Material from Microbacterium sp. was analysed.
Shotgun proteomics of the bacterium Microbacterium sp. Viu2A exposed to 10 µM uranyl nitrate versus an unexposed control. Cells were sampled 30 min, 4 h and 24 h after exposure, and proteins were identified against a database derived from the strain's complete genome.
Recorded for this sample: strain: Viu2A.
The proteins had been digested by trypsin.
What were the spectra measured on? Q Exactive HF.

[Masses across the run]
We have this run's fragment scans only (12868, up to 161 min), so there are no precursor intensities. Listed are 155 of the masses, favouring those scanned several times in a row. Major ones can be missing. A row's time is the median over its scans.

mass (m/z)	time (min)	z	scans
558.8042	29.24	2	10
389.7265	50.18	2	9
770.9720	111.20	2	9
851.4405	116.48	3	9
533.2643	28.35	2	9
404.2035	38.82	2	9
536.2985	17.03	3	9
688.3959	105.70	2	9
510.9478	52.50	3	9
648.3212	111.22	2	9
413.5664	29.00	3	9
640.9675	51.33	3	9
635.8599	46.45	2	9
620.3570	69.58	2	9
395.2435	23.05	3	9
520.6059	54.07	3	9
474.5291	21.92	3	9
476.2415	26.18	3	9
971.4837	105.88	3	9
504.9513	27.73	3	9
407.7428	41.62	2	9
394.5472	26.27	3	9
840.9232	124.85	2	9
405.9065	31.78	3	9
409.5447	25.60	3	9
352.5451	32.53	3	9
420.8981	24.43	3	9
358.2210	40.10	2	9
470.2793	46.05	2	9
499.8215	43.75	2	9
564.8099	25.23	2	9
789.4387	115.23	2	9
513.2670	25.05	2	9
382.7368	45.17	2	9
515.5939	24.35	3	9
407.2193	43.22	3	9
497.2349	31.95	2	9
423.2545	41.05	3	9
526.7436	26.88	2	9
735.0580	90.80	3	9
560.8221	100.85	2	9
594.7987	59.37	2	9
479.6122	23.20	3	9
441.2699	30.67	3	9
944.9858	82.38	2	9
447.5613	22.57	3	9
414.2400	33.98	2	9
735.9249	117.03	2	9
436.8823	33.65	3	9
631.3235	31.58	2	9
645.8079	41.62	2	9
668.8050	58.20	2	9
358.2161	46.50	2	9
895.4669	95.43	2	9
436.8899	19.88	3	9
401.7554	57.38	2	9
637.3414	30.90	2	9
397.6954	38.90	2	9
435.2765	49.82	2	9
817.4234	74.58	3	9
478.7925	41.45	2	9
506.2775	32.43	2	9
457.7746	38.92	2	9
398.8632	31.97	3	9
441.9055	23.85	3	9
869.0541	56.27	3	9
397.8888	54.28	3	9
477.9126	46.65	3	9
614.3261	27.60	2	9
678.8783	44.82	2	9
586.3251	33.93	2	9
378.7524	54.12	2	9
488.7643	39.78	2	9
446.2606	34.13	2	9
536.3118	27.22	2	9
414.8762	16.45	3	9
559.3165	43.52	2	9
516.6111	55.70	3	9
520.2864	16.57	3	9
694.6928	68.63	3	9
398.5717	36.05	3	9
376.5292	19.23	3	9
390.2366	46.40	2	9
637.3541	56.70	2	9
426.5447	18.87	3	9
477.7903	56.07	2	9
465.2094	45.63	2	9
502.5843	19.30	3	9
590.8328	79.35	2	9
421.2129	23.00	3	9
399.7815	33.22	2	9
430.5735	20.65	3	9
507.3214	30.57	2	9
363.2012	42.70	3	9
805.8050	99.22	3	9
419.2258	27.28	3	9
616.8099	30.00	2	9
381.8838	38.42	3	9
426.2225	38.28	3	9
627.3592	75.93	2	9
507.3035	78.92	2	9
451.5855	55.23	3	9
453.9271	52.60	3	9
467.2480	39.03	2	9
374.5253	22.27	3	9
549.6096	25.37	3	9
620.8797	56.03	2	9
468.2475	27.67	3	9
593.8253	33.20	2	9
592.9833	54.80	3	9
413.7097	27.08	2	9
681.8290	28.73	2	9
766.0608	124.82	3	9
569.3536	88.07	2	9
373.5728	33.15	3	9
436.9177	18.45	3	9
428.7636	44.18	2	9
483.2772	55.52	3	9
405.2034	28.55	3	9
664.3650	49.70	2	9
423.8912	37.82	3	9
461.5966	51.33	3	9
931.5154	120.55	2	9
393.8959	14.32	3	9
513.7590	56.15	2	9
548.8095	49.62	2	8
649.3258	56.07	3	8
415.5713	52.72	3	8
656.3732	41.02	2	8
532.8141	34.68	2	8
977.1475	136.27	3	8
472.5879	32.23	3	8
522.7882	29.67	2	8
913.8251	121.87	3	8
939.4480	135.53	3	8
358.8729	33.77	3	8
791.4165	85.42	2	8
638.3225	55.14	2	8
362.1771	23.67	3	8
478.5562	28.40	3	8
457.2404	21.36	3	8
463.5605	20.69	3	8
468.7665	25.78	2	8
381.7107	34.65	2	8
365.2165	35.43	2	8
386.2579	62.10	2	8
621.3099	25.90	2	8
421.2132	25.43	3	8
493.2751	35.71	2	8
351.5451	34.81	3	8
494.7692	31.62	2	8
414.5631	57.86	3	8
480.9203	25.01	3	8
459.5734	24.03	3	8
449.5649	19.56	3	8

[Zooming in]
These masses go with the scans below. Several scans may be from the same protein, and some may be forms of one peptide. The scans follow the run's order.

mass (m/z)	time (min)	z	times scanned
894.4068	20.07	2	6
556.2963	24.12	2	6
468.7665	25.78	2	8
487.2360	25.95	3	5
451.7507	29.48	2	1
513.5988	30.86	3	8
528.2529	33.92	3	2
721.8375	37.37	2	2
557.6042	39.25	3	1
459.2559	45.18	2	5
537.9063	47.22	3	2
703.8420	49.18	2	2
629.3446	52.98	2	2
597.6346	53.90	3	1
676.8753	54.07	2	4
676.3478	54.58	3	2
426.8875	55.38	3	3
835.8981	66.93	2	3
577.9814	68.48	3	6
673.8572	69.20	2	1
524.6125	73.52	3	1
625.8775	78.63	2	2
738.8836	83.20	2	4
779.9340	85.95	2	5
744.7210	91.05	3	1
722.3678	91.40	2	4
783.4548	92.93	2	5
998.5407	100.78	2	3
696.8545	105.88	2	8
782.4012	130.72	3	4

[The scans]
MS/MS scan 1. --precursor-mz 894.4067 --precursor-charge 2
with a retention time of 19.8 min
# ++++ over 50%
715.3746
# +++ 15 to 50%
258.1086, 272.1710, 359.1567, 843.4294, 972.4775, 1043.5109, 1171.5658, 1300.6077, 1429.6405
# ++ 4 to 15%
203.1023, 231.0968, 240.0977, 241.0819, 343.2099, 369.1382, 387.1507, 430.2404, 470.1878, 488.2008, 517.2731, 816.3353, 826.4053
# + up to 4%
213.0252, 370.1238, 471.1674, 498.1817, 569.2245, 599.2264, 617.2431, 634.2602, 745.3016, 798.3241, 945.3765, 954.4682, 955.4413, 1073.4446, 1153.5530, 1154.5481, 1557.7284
Call: TEQEEQAEQPTSSAPR
Match probability: 0.99
From: Response regulator (NMQ05_09030, A0ACD4BCA7, Microbacterium maritypicum)
Fragment assignments: 272.17 y2 | 343.21 y3 | 430.24 y4 | 517.27 y5 | 715.37 y7 | 843.43 y8 | 972.48 y9 | 1043.51 y10 | 1171.57 y11 | 1300.61 y12 | 1429.64 y13 | 1557.73 y14 | 231.10 b2 | 359.16 b3 | 488.20 b4 | 617.24 b5 | 745.30 b6 | 816.34 b7 | 945.38 b8 | 1073.44 b9 | 826.41 y8-17 | 954.47 y9-18 | 955.44 y9-17 | 1153.55 y11-18 | 1154.55 y11-17 | 470.19 b4-18 | 471.17 b4-17 | 599.23 b5-18 | 798.32 b7-18 | 203.10 a2 | 240.10 int. EQ-18 | 258.11 int. EQ | 369.14 int. EQE-18 | 387.15 int. EQE

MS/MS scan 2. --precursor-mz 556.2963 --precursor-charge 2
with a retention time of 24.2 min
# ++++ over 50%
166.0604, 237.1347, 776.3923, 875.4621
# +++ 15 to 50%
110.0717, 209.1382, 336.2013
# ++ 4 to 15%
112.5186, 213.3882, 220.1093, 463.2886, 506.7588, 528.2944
Call: VHVNITEGSR
Match probability: 0.90
From: Large ribosomal subunit protein bL19 (rplS, A0A4Y4B2M0, Microbacterium maritypicum)
Fragment assignments: 776.39 y7 | 875.46 y8 | 506.76 y9^2+ | 237.13 b2 | 336.20 b3 | 209.14 a2 | 110.07 imm H

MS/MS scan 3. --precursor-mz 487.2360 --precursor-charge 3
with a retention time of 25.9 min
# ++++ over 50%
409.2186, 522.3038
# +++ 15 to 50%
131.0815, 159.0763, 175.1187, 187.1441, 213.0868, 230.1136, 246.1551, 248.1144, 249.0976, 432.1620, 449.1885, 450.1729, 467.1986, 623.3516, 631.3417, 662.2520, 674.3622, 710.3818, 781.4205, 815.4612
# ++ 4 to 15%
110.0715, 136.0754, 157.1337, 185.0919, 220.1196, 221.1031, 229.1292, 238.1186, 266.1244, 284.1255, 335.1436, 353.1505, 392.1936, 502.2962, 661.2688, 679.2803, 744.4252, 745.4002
Call: QHSNPDASTIYAR
Match probability: 0.99
From: Htaa domain-containing protein (F6W70_11720, A0AAD3X0I5, Microbacterium maritypicum)
Fragment assignments: 175.12 y1 | 246.16 y2 | 409.22 y3 | 522.30 y4 | 623.35 y5 | 710.38 y6 | 781.42 y7 | 266.12 b2 | 467.20 b4 | 679.28 b6 | 229.13 y2-17 | 392.19 y3-17 | 248.11 b2-18 | 249.10 b2-17 | 335.14 b3-18 | 449.19 b4-18 | 450.17 b4-17 | 661.27 b6-18 | 662.25 b6-17 | 131.08 int. AS-28 | 159.08 int. AS | 185.09 int. PD-28 | 213.09 int. PD | 284.13 int. PDA | 110.07 imm H | 136.08 imm Y

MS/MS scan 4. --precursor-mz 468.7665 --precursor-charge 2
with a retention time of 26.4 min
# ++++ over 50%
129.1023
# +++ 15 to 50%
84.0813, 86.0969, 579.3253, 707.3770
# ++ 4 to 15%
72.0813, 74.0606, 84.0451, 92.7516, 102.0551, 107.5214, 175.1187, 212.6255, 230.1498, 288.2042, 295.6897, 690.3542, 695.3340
Call: TKQSIFGR
Match probability: 0.90
From: PspA/IM30 family protein (F6W70_06225, A0AAD3X4A0, Microbacterium maritypicum)
Fragment assignments: 175.12 y1 | 579.33 y5 | 707.38 y6 | 230.15 b2 | 690.35 y6-17 | 74.06 a1 | 84.05 imm Q-17 | 84.08 imm K-17 | 86.10 imm L/I

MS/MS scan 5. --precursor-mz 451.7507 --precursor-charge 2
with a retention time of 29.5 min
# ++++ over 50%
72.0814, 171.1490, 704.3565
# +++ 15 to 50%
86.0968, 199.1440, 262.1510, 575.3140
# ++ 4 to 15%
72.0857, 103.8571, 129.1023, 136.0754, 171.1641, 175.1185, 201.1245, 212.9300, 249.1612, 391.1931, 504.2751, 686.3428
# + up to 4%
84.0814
Call: VVEALESR
Match probability: 0.99
From: Rhodanese-like domain-containing protein (NMQ05_03655, A0ACD4B827, Microbacterium maritypicum)
Fragment assignments: 175.12 y1 | 262.15 y2 | 391.19 y3 | 504.28 y4 | 575.31 y5 | 704.36 y6 | 199.14 b2 | 686.34 y6-18 | 171.15 a2 | 72.08 imm V | 86.10 imm L/I

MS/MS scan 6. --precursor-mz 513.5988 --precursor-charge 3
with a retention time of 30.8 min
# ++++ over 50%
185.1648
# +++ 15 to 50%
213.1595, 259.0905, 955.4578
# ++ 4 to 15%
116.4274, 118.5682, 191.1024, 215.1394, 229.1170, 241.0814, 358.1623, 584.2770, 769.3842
Call: LVEEIGEGKHAGQTA
Match probability: 0.90
From: Type 1 glutamine amidotransferase (NMQ05_13820, A0ACD4B430, Microbacterium maritypicum)
Fragment assignments: 191.10 y2 | 584.28 y6 | 955.46 y10 | 213.16 b2 | 185.16 a2 | 229.12 int. VE | 241.08 int. EE-18 | 259.09 int. EE | 358.16 int. VEE

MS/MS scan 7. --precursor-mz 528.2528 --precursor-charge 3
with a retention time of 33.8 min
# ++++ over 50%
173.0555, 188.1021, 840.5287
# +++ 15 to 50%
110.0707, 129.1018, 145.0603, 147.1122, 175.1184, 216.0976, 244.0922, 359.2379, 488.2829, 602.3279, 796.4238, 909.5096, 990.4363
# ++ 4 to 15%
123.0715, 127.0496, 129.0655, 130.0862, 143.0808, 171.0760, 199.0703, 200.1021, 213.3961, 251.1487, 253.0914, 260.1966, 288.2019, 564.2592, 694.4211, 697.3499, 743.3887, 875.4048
Call: DGAVIHDGDTNEAIR
Match probability: 0.99
From: ABC transporter ATP-binding protein (PWF71_10755, A0AAJ5SHY4, Microbacterium maritypicum)
Fragment assignments: 175.12 y1 | 288.20 y2 | 359.24 y3 | 488.28 y4 | 602.33 y5 | 875.40 y8 | 990.44 y9 | 564.26 y10^2+ | 173.06 b2 | 244.09 b3 | 697.35 y13-17^2+ | 145.06 a2 | 216.10 a3 | 129.07 int. GA | 251.15 int. IH | 253.09 int. HD | 110.07 imm H

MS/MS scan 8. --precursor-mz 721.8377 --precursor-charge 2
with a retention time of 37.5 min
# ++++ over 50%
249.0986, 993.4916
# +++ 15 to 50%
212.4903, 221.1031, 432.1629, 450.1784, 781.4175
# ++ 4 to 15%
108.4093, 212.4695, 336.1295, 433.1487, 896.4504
Against scan 3, this peptide measures about 17.03 Da lighter. Shared peaks include scan 3's y7. Shifted by that mass: that scan's b2 to 249.10, b4 to 450.18.
Call: (-17.03)-QHSNPDASTIYAR
Match probability: 0.90
From: Htaa domain-containing protein (F6W70_11720, A0AAD3X0I5, Microbacterium maritypicum)
Fragment assignments: 781.42 y7 | 896.45 y8 | 993.49 y9 | 249.10 b2 | 336.13 b3 | 450.18 b4 | 432.16 b4-18 | 433.15 b4-17 | 221.10 a2

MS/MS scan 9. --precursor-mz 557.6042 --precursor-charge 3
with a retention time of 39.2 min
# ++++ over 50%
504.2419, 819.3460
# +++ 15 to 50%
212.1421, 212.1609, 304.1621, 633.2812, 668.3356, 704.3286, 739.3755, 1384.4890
Call: AHLTSTGALDAEAEER
Match probability: 0.90
From: 2-oxoisovalerate dehydrogenase subunit alpha (MLI01_12640, A0A4Y4B6F8, Microbacterium maritypicum)
Fragment assignments: 304.16 y2 | 504.24 y4 | 633.28 y5 | 704.33 y6 | 819.35 y7 | 668.34 b7 | 739.38 b8

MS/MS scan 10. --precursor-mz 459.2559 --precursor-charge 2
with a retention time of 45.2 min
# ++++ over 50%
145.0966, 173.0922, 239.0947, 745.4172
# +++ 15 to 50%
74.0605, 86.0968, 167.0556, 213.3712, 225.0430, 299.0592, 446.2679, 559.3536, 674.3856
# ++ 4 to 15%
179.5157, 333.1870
Call: TAADLLGTR
Match probability: 0.99
From: Uncharacterized protein (NMQ05_15635, A0ACD4B4L3, Microbacterium maritypicum)
Fragment assignments: 333.19 y3 | 446.27 y4 | 559.35 y5 | 674.39 y6 | 745.42 y7 | 173.09 b2 | 74.06 a1 | 145.10 a2 | 86.10 imm L/I

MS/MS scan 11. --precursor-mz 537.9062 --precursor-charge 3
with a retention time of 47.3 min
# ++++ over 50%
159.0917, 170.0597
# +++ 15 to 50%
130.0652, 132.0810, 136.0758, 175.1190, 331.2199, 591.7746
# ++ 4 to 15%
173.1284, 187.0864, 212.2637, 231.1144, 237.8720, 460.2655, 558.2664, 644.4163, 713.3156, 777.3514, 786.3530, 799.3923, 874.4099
Call: WNESYEDIDERR
Match probability: 0.90
From: ABC transporter ATP-binding protein (NMQ05_08180, A0ACD4BAW6, Microbacterium maritypicum)
Fragment assignments: 175.12 y1 | 331.22 y2 | 460.27 y3 | 591.77 y9^2+ | 713.32 y11^2+ | 558.27 y4-17 | 136.08 imm Y | 159.09 imm W

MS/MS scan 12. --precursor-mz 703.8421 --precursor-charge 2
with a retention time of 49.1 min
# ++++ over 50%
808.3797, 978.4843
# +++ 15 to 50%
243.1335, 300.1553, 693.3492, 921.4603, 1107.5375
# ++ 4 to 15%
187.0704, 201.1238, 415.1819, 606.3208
Call: ADLEGLDSTTASAR
Match probability: 0.99
From: Isoleucine--tRNA ligase (ileS, A0ACD4BAE7, Microbacterium maritypicum)
Fragment assignments: 606.32 y6 | 693.35 y7 | 808.38 y8 | 921.46 y9 | 978.48 y10 | 1107.54 y11 | 187.07 b2 | 300.16 b3 | 243.13 int. LE | 415.18 int. DLEG

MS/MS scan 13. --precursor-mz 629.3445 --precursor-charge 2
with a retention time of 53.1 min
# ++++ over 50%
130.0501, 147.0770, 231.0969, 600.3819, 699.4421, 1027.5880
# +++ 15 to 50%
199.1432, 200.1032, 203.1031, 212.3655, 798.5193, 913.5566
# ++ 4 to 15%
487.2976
Call: TENDVVIVAAAR
Match probability: 0.99
From: Probable acetyl-CoA acetyltransferase (MTE01_19960, A0A4Y3QLS5, Microbacterium testaceum)
Fragment assignments: 487.30 y5 | 600.38 y6 | 798.52 y8 | 1027.59 y10 | 231.10 b2 | 203.10 a2 | 199.14 int. VV

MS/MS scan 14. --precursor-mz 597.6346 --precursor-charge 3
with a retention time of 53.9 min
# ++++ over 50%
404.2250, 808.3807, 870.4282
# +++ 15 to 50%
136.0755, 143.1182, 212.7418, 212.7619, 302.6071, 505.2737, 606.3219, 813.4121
Call: EVRADLEGLDSTTASAR
Match probability: 0.90
From: Isoleucine--tRNA ligase (ileS, A0ACD4BAE7, Microbacterium maritypicum)
Fragment assignments: 404.23 y4 | 505.27 y5 | 606.32 y6 | 808.38 y8 | 813.41 b7 | 870.43 b8

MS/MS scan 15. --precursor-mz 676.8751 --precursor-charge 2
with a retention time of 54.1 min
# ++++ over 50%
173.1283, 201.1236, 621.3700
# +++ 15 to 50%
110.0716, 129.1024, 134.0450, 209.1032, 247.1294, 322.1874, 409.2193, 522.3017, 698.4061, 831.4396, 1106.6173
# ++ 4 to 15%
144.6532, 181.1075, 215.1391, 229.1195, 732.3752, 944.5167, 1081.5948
Call: TVAHLVKVEEID
Match probability: 0.99
From: 50S ribosomal protein L30 (rpmD, A0ACD4B4B2, Microbacterium maritypicum)
Fragment assignments: 134.05 y1 | 247.13 y2 | 732.38 y6 | 831.44 y7 | 944.52 y8 | 1081.59 y9 | 201.12 b2 | 409.22 b4 | 522.30 b5 | 621.37 b6 | 1106.62 b10 | 229.12 y2-18 | 173.13 a2 | 181.11 int. AH-28 | 209.10 int. AH | 322.19 int. AHL | 110.07 imm H

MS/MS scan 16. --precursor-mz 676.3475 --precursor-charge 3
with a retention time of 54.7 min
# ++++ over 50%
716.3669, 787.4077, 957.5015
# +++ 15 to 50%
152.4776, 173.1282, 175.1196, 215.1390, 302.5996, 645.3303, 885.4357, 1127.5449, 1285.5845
Call: RPVTSDASANAGLAAAEQAAR
Match probability: 0.90
From: DUF4177 domain-containing protein (NMQ05_13905, A0ACD4B435, Microbacterium maritypicum)
Fragment assignments: 175.12 y1 | 645.33 y6 | 716.37 y7 | 787.41 y8 | 957.50 y10 | 885.44 b9 | 1127.54 b12

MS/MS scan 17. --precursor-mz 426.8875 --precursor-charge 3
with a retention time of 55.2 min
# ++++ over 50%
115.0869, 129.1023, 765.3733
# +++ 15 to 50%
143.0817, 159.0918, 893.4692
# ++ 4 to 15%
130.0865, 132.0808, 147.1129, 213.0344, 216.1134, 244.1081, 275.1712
Call: AAGWKFDVEGAK
Match probability: 0.90
From: ABC transporter family substrate-binding protein (F6W70_09620, A0AAD4A024, Microbacterium maritypicum)
Fragment assignments: 147.11 y1 | 275.17 y3 | 765.37 y7 | 893.47 y8 | 143.08 b2 | 129.10 y1-18 | 130.09 y1-17 | 115.09 a2 | 216.11 int. GW-28 | 244.11 int. GW | 159.09 imm W

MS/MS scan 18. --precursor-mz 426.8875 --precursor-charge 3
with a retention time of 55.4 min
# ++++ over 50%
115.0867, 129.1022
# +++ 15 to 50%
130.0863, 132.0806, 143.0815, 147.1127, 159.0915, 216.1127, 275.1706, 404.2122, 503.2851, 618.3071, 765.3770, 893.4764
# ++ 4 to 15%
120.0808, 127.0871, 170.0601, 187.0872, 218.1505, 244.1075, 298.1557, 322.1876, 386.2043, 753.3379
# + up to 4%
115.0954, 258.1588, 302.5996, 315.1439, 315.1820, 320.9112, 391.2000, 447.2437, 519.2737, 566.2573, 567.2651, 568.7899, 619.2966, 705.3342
Same precursor as scan 17 and at about the same time. The peaks in common include scan 17's b2, y1, y3, y7 and y8.
Call: AAGWKFDVEGAK
Match probability: 0.99
From: ABC transporter family substrate-binding protein (F6W70_09620, A0AAD4A024, Microbacterium maritypicum)
Fragment assignments: 147.11 y1 | 218.15 y2 | 275.17 y3 | 404.21 y4 | 503.29 y5 | 618.31 y6 | 765.38 y7 | 893.48 y8 | 447.24 y8^2+ | 568.79 y10^2+ | 143.08 b2 | 129.10 y1-18 | 130.09 y1-17 | 386.20 y4-18 | 115.09 a2 | 216.11 int. GW-28 | 244.11 int. GW | 315.14 int. AGW | 315.18 int. WK | 391.20 int. KFD | 519.27 int. GWKF | 120.08 imm F | 159.09 imm W

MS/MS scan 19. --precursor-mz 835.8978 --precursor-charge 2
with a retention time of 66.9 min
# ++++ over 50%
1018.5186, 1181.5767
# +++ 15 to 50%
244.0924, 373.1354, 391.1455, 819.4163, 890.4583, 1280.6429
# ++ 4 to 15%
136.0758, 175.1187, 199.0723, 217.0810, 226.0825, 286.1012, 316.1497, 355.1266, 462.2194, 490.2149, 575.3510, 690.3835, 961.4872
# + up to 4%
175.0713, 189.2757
Call: SSSEVYGAAEDSSLLR
Match probability: 0.99
From: Glycerol kinase (glpK, A0AAD4A061, Microbacterium maritypicum)
Fragment assignments: 175.12 y1 | 575.35 y5 | 690.38 y6 | 819.42 y7 | 890.46 y8 | 961.49 y9 | 1018.52 y10 | 1181.58 y11 | 1280.64 y12 | 175.07 b2 | 391.15 b4 | 490.21 b5 | 244.09 b3-18 | 373.14 b4-18 | 462.22 a5 | 199.07 int. SE-18 | 217.08 int. SE | 316.15 int. SEV | 136.08 imm Y

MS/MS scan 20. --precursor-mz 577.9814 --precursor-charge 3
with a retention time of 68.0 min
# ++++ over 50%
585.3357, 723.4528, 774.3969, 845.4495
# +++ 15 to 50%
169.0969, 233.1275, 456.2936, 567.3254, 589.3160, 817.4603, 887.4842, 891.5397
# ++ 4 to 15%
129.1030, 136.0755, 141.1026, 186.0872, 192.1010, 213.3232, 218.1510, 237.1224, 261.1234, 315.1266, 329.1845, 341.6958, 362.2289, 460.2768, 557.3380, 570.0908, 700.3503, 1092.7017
Call: VRDLTPYLGQEIEAK
Match probability: 0.99
From: 30S ribosomal protein S1 (rpsA, A0ACD4B9M4, Microbacterium maritypicum)
Fragment assignments: 218.15 y2 | 460.28 y4 | 589.32 y5 | 774.40 y7 | 887.48 y8 | 585.34 b5 | 341.70 b6^2+ | 845.45 b7 | 129.10 y1-18 | 329.18 y3-18 | 700.35 y6-17 | 567.33 b5-18 | 557.34 a5 | 817.46 a7 | 186.09 int. GQ | 233.13 int. PY-28 | 261.12 int. PY | 136.08 imm Y

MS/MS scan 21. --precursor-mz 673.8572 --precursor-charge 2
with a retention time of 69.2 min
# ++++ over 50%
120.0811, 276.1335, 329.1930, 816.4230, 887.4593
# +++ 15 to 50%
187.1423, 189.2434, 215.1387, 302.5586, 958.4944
Call: GAFLAAGTLSEPGR
Match probability: 0.90
From: Probable cell division protein WhiA (whiA, A0A4Y4B8D2, Microbacterium maritypicum)
Fragment assignments: 329.19 y3 | 816.42 y8 | 887.46 y9 | 958.49 y10 | 276.13 b3 | 187.14 int. TL-28 | 215.14 int. TL | 120.08 imm F

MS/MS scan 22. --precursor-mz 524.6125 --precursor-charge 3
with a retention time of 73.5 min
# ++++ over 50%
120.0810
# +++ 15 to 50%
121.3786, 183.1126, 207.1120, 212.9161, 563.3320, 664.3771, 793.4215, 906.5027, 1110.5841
Call: INSFGFIETPYRK
Match probability: 0.90
From: DNA-directed RNA polymerase subunit beta (rpoB, A0AAD3X169, Microbacterium maritypicum)
Fragment assignments: 563.33 y4 | 664.38 y5 | 793.42 y6 | 906.50 y7 | 1110.58 y9 | 120.08 imm F

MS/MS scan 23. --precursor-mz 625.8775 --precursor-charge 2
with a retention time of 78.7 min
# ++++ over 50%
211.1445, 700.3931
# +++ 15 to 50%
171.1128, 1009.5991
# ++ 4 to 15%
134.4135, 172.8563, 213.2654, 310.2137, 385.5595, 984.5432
Call: VAAPLVPLVSER
Match probability: 0.90
From: Isoleucine--tRNA ligase (ileS, A0ACD4BAE7, Microbacterium maritypicum)
Fragment assignments: 700.39 y6 | 1009.60 y9 | 171.11 b2 | 211.14 int. PL | 310.21 int. PLV

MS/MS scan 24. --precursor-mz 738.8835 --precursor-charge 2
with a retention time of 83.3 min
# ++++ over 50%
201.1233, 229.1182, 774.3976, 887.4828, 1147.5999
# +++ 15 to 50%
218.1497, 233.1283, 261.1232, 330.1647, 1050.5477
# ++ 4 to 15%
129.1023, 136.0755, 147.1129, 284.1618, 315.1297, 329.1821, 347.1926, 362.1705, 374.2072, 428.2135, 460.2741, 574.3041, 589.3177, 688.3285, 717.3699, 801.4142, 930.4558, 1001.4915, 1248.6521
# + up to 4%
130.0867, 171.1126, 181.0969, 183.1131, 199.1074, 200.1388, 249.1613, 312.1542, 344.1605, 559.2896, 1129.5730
Against scan 20, the neutral mass is about 255.17 Da lighter. Recurring here: that scan's y2, y4, y5, y7 and y8. Moved by the same mass: scan 20's b5 to 330.16 (b3 here).
Call: DLTPYLGQEIEAK
Match probability: 0.99
From: 30S ribosomal protein S1 (rpsA, A0ACD4B9M4, Microbacterium maritypicum)
Fragment assignments: 147.11 y1 | 218.15 y2 | 347.19 y3 | 460.27 y4 | 589.32 y5 | 717.37 y6 | 774.40 y7 | 887.48 y8 | 1050.55 y9 | 1147.60 y10 | 574.30 y10^2+ | 1248.65 y11 | 229.12 b2 | 330.16 b3 | 129.10 y1-18 | 130.09 y1-17 | 200.14 y2-18 | 329.18 y3-18 | 312.15 b3-18 | 201.12 a2 | 171.11 int. LG | 181.10 int. TP-18 | 199.11 int. TP | 233.13 int. PY-28 | 261.12 int. PY | 315.13 int. GQE | 344.16 int. TPY-18 | 362.17 int. TPY | 374.21 int. PYL | 428.21 int. LGQE | 559.29 int. PYLGQ | 688.33 int. PYLGQE | 136.08 imm Y

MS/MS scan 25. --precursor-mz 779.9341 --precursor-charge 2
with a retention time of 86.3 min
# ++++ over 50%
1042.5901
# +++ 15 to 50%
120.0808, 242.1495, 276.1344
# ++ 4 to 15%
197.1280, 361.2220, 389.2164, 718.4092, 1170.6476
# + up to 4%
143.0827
Call: AAVFQPGAVSETLIR
Match probability: 0.90
From: Catalase (NMQ05_17620, A0ACD4B5A3, Microbacterium maritypicum)
Fragment assignments: 718.41 y6 | 1042.59 y10 | 1170.65 y11 | 143.08 b2 | 242.15 b3 | 389.22 b4 | 361.22 a4 | 276.13 int. FQ | 120.08 imm F

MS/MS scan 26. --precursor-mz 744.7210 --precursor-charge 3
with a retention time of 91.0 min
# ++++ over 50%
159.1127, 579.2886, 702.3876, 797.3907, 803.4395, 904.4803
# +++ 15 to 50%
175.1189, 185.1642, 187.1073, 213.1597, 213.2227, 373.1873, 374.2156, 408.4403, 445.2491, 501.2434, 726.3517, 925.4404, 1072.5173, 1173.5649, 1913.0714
Call: VIQC(+57.02)IVFDPAGQTTGSLAGAAR
Match probability: 0.90
From: Septum formation-related domain-containing protein (F6W70_09430, A0AAD3X7P6, Microbacterium maritypicum)
Fragment assignments: 175.12 y1 | 374.22 y4 | 445.25 y5 | 702.39 y8 | 803.44 y9 | 904.48 y10 | 213.16 b2 | 501.24 b4 | 1072.52 y12-17 | 185.16 a2 | 373.19 int. C(+57.02)IV

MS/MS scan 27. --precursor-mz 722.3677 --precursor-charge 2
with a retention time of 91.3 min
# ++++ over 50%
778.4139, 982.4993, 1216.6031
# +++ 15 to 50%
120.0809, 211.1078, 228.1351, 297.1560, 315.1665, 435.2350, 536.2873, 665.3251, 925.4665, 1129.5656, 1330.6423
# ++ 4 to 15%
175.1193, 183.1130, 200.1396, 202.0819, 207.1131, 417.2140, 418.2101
Against scan 22, this peptide measures about 128.09 Da lighter. Moved by the same mass: that scan's y4 to 435.24 (y3 here), y5 to 536.29 (y4 here), y6 to 665.33 (y5 here), y7 to 778.41 (y6 here), y9 to 982.50 (y8 here).
Call: INSFGFIETPYR
Match probability: 0.99
From: DNA-directed RNA polymerase subunit beta (rpoB, A0AAD3X169, Microbacterium maritypicum)
Fragment assignments: 175.12 y1 | 435.24 y3 | 536.29 y4 | 665.33 y5 | 778.41 y6 | 925.47 y7 | 982.50 y8 | 1129.57 y9 | 1216.60 y10 | 1330.64 y11 | 228.14 b2 | 315.17 b3 | 418.21 y3-17 | 211.11 b2-17 | 297.16 b3-18 | 200.14 a2 | 202.08 int. NS | 120.08 imm F

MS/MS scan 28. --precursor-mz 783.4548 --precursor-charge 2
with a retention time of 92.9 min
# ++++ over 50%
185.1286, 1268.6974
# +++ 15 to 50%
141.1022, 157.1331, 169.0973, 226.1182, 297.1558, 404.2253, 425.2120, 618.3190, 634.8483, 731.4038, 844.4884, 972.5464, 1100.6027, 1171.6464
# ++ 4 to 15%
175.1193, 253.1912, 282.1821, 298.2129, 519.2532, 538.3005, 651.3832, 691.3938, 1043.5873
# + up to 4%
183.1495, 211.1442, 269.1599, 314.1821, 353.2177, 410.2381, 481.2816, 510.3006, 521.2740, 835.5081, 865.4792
Call: IALPAGAQLIVDTQR
Match probability: 0.99
From: Uncharacterized protein (F6W70_09220, A0A4Y4B7N7, Microbacterium maritypicum)
Fragment assignments: 175.12 y1 | 404.23 y3 | 519.25 y4 | 618.32 y5 | 731.40 y6 | 844.49 y7 | 972.55 y8 | 1043.59 y9 | 1100.60 y10 | 1171.65 y11 | 1268.70 y12 | 634.85 y12^2+ | 691.39 y13^2+ | 185.13 b2 | 298.21 b3 | 835.51 b9 | 157.13 a2 | 141.10 int. PA-28 | 169.10 int. PA | 183.15 int. LP-28 | 211.14 int. LP | 226.12 int. PAG | 282.18 int. ALP | 297.16 int. PAGA | 353.22 int. ALPA | 425.21 int. PAGAQ | 538.30 int. PAGAQL

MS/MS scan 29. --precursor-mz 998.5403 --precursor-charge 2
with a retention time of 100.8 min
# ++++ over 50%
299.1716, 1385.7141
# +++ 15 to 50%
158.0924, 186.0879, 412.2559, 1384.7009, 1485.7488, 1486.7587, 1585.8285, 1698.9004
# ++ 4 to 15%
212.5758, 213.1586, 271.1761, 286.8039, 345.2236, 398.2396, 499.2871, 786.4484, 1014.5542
Call: NAIIVTPSADLDLAAADVAR
Match probability: 0.90
From: L-glutamate gamma-semialdehyde dehydrogenase (F6W70_01005, A0AAD3ZZ11, Microbacterium maritypicum)
Fragment assignments: 345.22 y3 | 786.45 y8 | 1014.55 y10 | 1384.70 y14 | 1485.75 y15 | 186.09 b2 | 299.17 b3 | 412.26 b4 | 158.09 a2 | 271.18 a3 | 213.16 int. IV

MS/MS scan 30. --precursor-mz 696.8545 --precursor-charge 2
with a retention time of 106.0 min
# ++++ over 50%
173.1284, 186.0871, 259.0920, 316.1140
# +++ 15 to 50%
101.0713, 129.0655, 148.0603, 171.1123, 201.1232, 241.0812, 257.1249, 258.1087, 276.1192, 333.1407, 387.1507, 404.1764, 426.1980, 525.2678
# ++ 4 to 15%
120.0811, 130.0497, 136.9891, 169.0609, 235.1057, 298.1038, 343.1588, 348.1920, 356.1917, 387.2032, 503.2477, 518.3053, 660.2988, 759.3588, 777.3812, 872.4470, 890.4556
Call: TVGDAVSFIVAGQE
Match probability: 0.99
From: Acyl carrier protein (NMQ05_08230, A0ACD4BAD9, Microbacterium maritypicum)
Fragment assignments: 148.06 y1 | 276.12 y2 | 333.14 y3 | 404.18 y4 | 503.25 y5 | 201.12 b2 | 777.38 b8 | 890.46 b9 | 130.05 y1-18 | 258.11 y2-18 | 259.09 y2-17 | 316.11 y3-17 | 387.15 y4-17 | 426.20 b5-18 | 525.27 b6-18 | 759.36 b8-18 | 872.45 b9-18 | 173.13 a2 | 129.07 int. AG | 171.11 int. AV | 186.09 int. GQ | 235.11 int. SF | 257.12 int. AGQ | 343.16 int. VGDA | 348.19 int. SFI | 356.19 int. VAGQ | 101.07 imm Q | 120.08 imm F

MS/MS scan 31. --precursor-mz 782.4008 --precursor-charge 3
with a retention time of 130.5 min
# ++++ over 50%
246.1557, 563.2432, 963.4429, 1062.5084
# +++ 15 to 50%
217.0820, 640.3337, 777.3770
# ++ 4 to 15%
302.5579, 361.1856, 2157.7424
Call: SEVGTLAIDLAGGVVGETLSDDAR
Match probability: 0.90
From: F0F1 ATP synthase subunit B (NMQ05_10740, A0ACD4B1V9, Microbacterium maritypicum)
Fragment assignments: 246.16 y2 | 361.19 y3 | 563.24 y5 | 777.38 y7 | 963.44 y9 | 1062.51 y10 | 217.08 b2 | 640.33 b7-18

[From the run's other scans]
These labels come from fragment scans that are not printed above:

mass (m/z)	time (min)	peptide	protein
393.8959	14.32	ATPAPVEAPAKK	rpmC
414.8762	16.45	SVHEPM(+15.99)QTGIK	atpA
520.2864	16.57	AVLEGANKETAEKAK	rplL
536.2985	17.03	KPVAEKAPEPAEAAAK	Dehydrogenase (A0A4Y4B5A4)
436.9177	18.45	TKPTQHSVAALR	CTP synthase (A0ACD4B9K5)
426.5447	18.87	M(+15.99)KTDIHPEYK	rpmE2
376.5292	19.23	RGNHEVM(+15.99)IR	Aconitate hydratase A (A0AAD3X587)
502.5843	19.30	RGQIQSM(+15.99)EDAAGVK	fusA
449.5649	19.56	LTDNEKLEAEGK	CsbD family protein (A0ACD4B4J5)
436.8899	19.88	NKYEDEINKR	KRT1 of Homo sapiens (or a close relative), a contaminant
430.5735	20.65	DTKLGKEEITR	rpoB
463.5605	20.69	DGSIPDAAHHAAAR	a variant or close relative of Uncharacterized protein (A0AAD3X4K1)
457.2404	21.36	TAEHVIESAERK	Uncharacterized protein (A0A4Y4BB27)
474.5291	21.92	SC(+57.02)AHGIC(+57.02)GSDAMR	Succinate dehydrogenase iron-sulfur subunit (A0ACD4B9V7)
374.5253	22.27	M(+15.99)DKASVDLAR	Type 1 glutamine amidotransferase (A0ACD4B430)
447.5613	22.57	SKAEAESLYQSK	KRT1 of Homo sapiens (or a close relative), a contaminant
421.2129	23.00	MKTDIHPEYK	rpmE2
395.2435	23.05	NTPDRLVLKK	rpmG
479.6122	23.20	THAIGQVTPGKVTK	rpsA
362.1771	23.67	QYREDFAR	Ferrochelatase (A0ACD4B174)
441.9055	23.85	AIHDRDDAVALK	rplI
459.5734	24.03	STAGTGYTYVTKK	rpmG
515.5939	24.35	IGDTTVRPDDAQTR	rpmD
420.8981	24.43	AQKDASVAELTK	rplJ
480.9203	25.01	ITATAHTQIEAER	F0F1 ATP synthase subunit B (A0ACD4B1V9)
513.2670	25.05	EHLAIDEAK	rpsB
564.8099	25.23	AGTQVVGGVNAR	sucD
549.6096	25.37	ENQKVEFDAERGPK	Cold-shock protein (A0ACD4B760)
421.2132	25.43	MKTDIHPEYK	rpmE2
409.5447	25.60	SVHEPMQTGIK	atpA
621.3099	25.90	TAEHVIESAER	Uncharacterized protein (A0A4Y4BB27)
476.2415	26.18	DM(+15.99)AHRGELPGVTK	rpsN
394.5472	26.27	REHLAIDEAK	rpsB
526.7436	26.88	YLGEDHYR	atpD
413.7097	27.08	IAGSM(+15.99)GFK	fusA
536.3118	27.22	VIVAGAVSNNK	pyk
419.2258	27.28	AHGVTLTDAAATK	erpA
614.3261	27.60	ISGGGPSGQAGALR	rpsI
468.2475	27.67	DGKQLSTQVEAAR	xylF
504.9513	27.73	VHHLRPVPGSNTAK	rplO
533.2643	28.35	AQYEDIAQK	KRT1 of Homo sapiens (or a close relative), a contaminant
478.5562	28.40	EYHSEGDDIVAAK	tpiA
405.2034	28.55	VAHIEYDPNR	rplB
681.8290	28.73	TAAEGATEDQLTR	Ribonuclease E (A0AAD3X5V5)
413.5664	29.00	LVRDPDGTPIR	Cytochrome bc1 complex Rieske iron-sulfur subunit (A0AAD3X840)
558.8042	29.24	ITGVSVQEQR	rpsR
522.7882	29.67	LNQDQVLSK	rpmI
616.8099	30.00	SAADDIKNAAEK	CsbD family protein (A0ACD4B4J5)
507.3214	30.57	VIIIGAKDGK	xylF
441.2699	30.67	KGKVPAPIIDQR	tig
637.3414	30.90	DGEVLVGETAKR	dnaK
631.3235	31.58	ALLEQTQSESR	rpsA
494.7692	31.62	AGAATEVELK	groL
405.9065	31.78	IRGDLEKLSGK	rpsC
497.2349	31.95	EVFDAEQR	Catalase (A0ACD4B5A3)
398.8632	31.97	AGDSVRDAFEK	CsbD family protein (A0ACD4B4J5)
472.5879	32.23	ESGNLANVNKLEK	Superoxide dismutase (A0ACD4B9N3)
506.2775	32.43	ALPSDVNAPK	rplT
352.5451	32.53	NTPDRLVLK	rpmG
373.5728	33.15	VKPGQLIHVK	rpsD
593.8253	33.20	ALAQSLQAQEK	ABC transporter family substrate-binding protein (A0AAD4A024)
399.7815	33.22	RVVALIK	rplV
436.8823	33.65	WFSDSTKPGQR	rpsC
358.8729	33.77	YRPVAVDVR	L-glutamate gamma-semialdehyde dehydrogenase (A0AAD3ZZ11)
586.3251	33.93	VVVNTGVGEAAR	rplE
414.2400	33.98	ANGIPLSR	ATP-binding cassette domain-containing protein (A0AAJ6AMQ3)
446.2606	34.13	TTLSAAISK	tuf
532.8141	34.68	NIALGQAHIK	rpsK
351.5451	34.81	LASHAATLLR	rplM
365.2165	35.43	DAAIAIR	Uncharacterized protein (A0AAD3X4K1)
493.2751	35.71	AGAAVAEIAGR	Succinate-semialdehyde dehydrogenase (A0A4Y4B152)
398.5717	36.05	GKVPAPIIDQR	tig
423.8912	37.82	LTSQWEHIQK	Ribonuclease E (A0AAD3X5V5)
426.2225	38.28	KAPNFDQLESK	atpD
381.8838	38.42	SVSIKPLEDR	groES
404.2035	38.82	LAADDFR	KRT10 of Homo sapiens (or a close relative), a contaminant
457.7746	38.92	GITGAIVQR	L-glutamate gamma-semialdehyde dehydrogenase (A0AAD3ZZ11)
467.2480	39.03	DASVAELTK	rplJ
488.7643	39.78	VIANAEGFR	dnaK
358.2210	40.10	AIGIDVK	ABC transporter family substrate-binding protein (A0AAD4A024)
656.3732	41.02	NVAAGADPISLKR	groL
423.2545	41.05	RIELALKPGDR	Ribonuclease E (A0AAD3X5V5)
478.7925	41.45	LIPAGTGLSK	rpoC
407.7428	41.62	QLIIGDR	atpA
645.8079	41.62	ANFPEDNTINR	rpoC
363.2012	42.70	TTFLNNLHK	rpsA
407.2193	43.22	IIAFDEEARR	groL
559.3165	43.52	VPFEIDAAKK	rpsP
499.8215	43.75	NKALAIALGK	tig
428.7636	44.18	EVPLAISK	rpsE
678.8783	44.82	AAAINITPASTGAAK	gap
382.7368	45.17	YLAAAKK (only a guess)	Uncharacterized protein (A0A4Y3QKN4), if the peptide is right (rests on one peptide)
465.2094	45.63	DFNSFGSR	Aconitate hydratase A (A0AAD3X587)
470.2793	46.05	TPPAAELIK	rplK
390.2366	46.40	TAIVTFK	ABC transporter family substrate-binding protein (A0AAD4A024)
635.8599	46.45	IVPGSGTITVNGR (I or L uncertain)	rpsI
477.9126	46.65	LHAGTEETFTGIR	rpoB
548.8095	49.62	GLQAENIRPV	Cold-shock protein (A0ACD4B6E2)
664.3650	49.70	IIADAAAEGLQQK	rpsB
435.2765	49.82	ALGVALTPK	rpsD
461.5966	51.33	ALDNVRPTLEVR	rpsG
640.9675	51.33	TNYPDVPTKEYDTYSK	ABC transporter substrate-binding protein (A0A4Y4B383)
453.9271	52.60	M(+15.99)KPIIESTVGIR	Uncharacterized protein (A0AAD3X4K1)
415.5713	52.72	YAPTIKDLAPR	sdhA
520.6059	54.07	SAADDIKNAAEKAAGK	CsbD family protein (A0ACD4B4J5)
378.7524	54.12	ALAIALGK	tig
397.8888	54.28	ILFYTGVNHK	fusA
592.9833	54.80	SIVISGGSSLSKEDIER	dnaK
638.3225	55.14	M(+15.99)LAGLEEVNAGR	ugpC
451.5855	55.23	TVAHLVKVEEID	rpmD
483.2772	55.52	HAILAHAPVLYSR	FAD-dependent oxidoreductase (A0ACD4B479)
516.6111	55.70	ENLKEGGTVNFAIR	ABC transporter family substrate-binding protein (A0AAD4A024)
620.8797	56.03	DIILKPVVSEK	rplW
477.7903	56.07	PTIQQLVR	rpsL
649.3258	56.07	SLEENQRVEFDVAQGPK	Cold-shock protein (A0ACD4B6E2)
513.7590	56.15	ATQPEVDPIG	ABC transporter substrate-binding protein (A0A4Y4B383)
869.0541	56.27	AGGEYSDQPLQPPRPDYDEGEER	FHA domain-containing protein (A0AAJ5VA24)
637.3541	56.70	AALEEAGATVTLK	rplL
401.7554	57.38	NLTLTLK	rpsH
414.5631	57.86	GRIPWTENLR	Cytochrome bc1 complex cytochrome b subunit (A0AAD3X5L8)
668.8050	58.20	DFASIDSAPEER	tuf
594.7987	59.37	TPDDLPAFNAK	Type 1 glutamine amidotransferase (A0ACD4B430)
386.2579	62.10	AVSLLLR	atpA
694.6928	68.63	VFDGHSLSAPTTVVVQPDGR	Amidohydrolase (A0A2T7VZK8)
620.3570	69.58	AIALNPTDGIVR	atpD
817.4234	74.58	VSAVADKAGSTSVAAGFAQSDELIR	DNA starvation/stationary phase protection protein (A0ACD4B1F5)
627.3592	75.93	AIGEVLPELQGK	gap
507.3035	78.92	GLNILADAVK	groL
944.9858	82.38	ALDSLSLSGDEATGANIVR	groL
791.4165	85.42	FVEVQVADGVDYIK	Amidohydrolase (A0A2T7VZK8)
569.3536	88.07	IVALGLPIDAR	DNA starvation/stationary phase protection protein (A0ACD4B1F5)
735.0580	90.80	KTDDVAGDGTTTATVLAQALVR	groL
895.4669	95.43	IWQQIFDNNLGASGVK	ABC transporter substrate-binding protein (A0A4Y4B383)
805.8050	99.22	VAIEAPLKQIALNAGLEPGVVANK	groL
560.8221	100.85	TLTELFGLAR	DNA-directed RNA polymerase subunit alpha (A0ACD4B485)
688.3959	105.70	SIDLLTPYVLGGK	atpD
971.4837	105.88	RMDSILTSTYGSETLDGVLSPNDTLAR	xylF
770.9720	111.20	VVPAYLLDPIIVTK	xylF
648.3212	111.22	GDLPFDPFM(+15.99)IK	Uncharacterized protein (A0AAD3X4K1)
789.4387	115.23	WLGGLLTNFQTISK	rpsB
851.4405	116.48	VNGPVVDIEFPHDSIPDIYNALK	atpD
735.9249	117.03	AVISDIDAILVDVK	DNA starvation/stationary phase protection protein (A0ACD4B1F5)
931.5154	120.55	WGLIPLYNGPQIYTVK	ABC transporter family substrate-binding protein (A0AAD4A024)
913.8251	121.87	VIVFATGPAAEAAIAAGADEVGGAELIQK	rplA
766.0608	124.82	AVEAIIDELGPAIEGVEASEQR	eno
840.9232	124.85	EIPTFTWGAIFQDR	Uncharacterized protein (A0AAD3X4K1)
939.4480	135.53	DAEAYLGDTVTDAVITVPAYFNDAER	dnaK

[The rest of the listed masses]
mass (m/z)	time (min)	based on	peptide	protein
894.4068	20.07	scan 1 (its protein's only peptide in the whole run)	TEQEEQAEQPTSSAPR	Response regulator (A0ACD4BCA7) (rests on one peptide)
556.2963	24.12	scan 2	VHVNITEGSR	rplS
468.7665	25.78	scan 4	TKQSIFGR	PspA/IM30 family protein (A0AAD3X4A0)
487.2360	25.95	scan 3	QHSNPDASTIYAR	Htaa domain-containing protein (A0AAD3X0I5)
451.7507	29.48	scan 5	VVEALESR	Rhodanese-like domain-containing protein (A0ACD4B827)
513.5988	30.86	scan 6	LVEEIGEGKHAGQTA	Type 1 glutamine amidotransferase (A0ACD4B430)
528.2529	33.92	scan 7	DGAVIHDGDTNEAIR	ABC transporter ATP-binding protein (A0AAJ5SHY4)
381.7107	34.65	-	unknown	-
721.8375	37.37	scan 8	(-17.03)-QHSNPDASTIYAR	Htaa domain-containing protein (A0AAD3X0I5)
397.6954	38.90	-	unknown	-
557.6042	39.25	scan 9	AHLTSTGALDAEAEER	2-oxoisovalerate dehydrogenase subunit alpha (A0A4Y4B6F8)
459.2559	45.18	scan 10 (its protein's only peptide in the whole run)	TAADLLGTR	Uncharacterized protein (A0ACD4B4L3) (rests on one peptide)
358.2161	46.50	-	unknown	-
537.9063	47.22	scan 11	WNESYEDIDERR	ABC transporter ATP-binding protein (A0ACD4BAW6)
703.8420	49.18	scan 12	ADLEGLDSTTASAR	ileS
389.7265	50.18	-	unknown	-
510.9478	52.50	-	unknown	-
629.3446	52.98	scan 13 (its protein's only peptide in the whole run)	TENDVVIVAAAR	Probable acetyl-CoA acetyltransferase (A0A4Y3QLS5) (rests on one peptide)
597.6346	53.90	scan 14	EVRADLEGLDSTTASAR	ileS
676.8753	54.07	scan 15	TVAHLVKVEEID	rpmD
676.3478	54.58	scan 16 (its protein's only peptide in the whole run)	RPVTSDASANAGLAAAEQAAR	DUF4177 domain-containing protein (A0ACD4B435) (rests on one peptide)
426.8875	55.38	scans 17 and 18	AAGWKFDVEGAK	ABC transporter family substrate-binding protein (A0AAD4A024)
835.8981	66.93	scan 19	SSSEVYGAAEDSSLLR	glpK
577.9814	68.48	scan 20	VRDLTPYLGQEIEAK	rpsA
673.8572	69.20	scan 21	GAFLAAGTLSEPGR	whiA
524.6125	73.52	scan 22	INSFGFIETPYRK	rpoB
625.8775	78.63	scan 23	VAAPLVPLVSER	ileS
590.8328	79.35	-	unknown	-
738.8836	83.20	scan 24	DLTPYLGQEIEAK	rpsA
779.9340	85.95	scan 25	AAVFQPGAVSETLIR	Catalase (A0ACD4B5A3)
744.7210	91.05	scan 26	VIQC(+57.02)IVFDPAGQTTGSLAGAAR	Septum formation-related domain-containing protein (A0AAD3X7P6)
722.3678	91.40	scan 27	INSFGFIETPYR	rpoB
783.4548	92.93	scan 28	IALPAGAQLIVDTQR	Uncharacterized protein (A0A4Y4B7N7)
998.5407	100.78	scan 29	NAIIVTPSADLDLAAADVAR	L-glutamate gamma-semialdehyde dehydrogenase (A0AAD3ZZ11)
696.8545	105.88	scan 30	TVGDAVSFIVAGQE	Acyl carrier protein (A0ACD4BAD9)
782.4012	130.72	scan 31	SEVGTLAIDLAGGVVGETLSDDAR	F0F1 ATP synthase subunit B (A0ACD4B1V9)
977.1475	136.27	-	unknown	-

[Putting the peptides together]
- Scans 12, 14 and 23: 3 peptides of Isoleucine--tRNA ligase (ileS, A0ACD4BAE7, Microbacterium maritypicum). These scans cover residues 756-772 and 819-830 of its 1129 residues.
- Scans 20 and 24: 2 peptides of 30S ribosomal protein S1 (rpsA, A0ACD4B9M4, Microbacterium maritypicum). These scans cover residues 160-174 of its 484 residues.
- Scans 22 and 27: 2 peptides of DNA-directed RNA polymerase subunit beta (rpoB, A0AAD3X169, Microbacterium maritypicum). These scans cover residues 496-508 of its 1167 residues.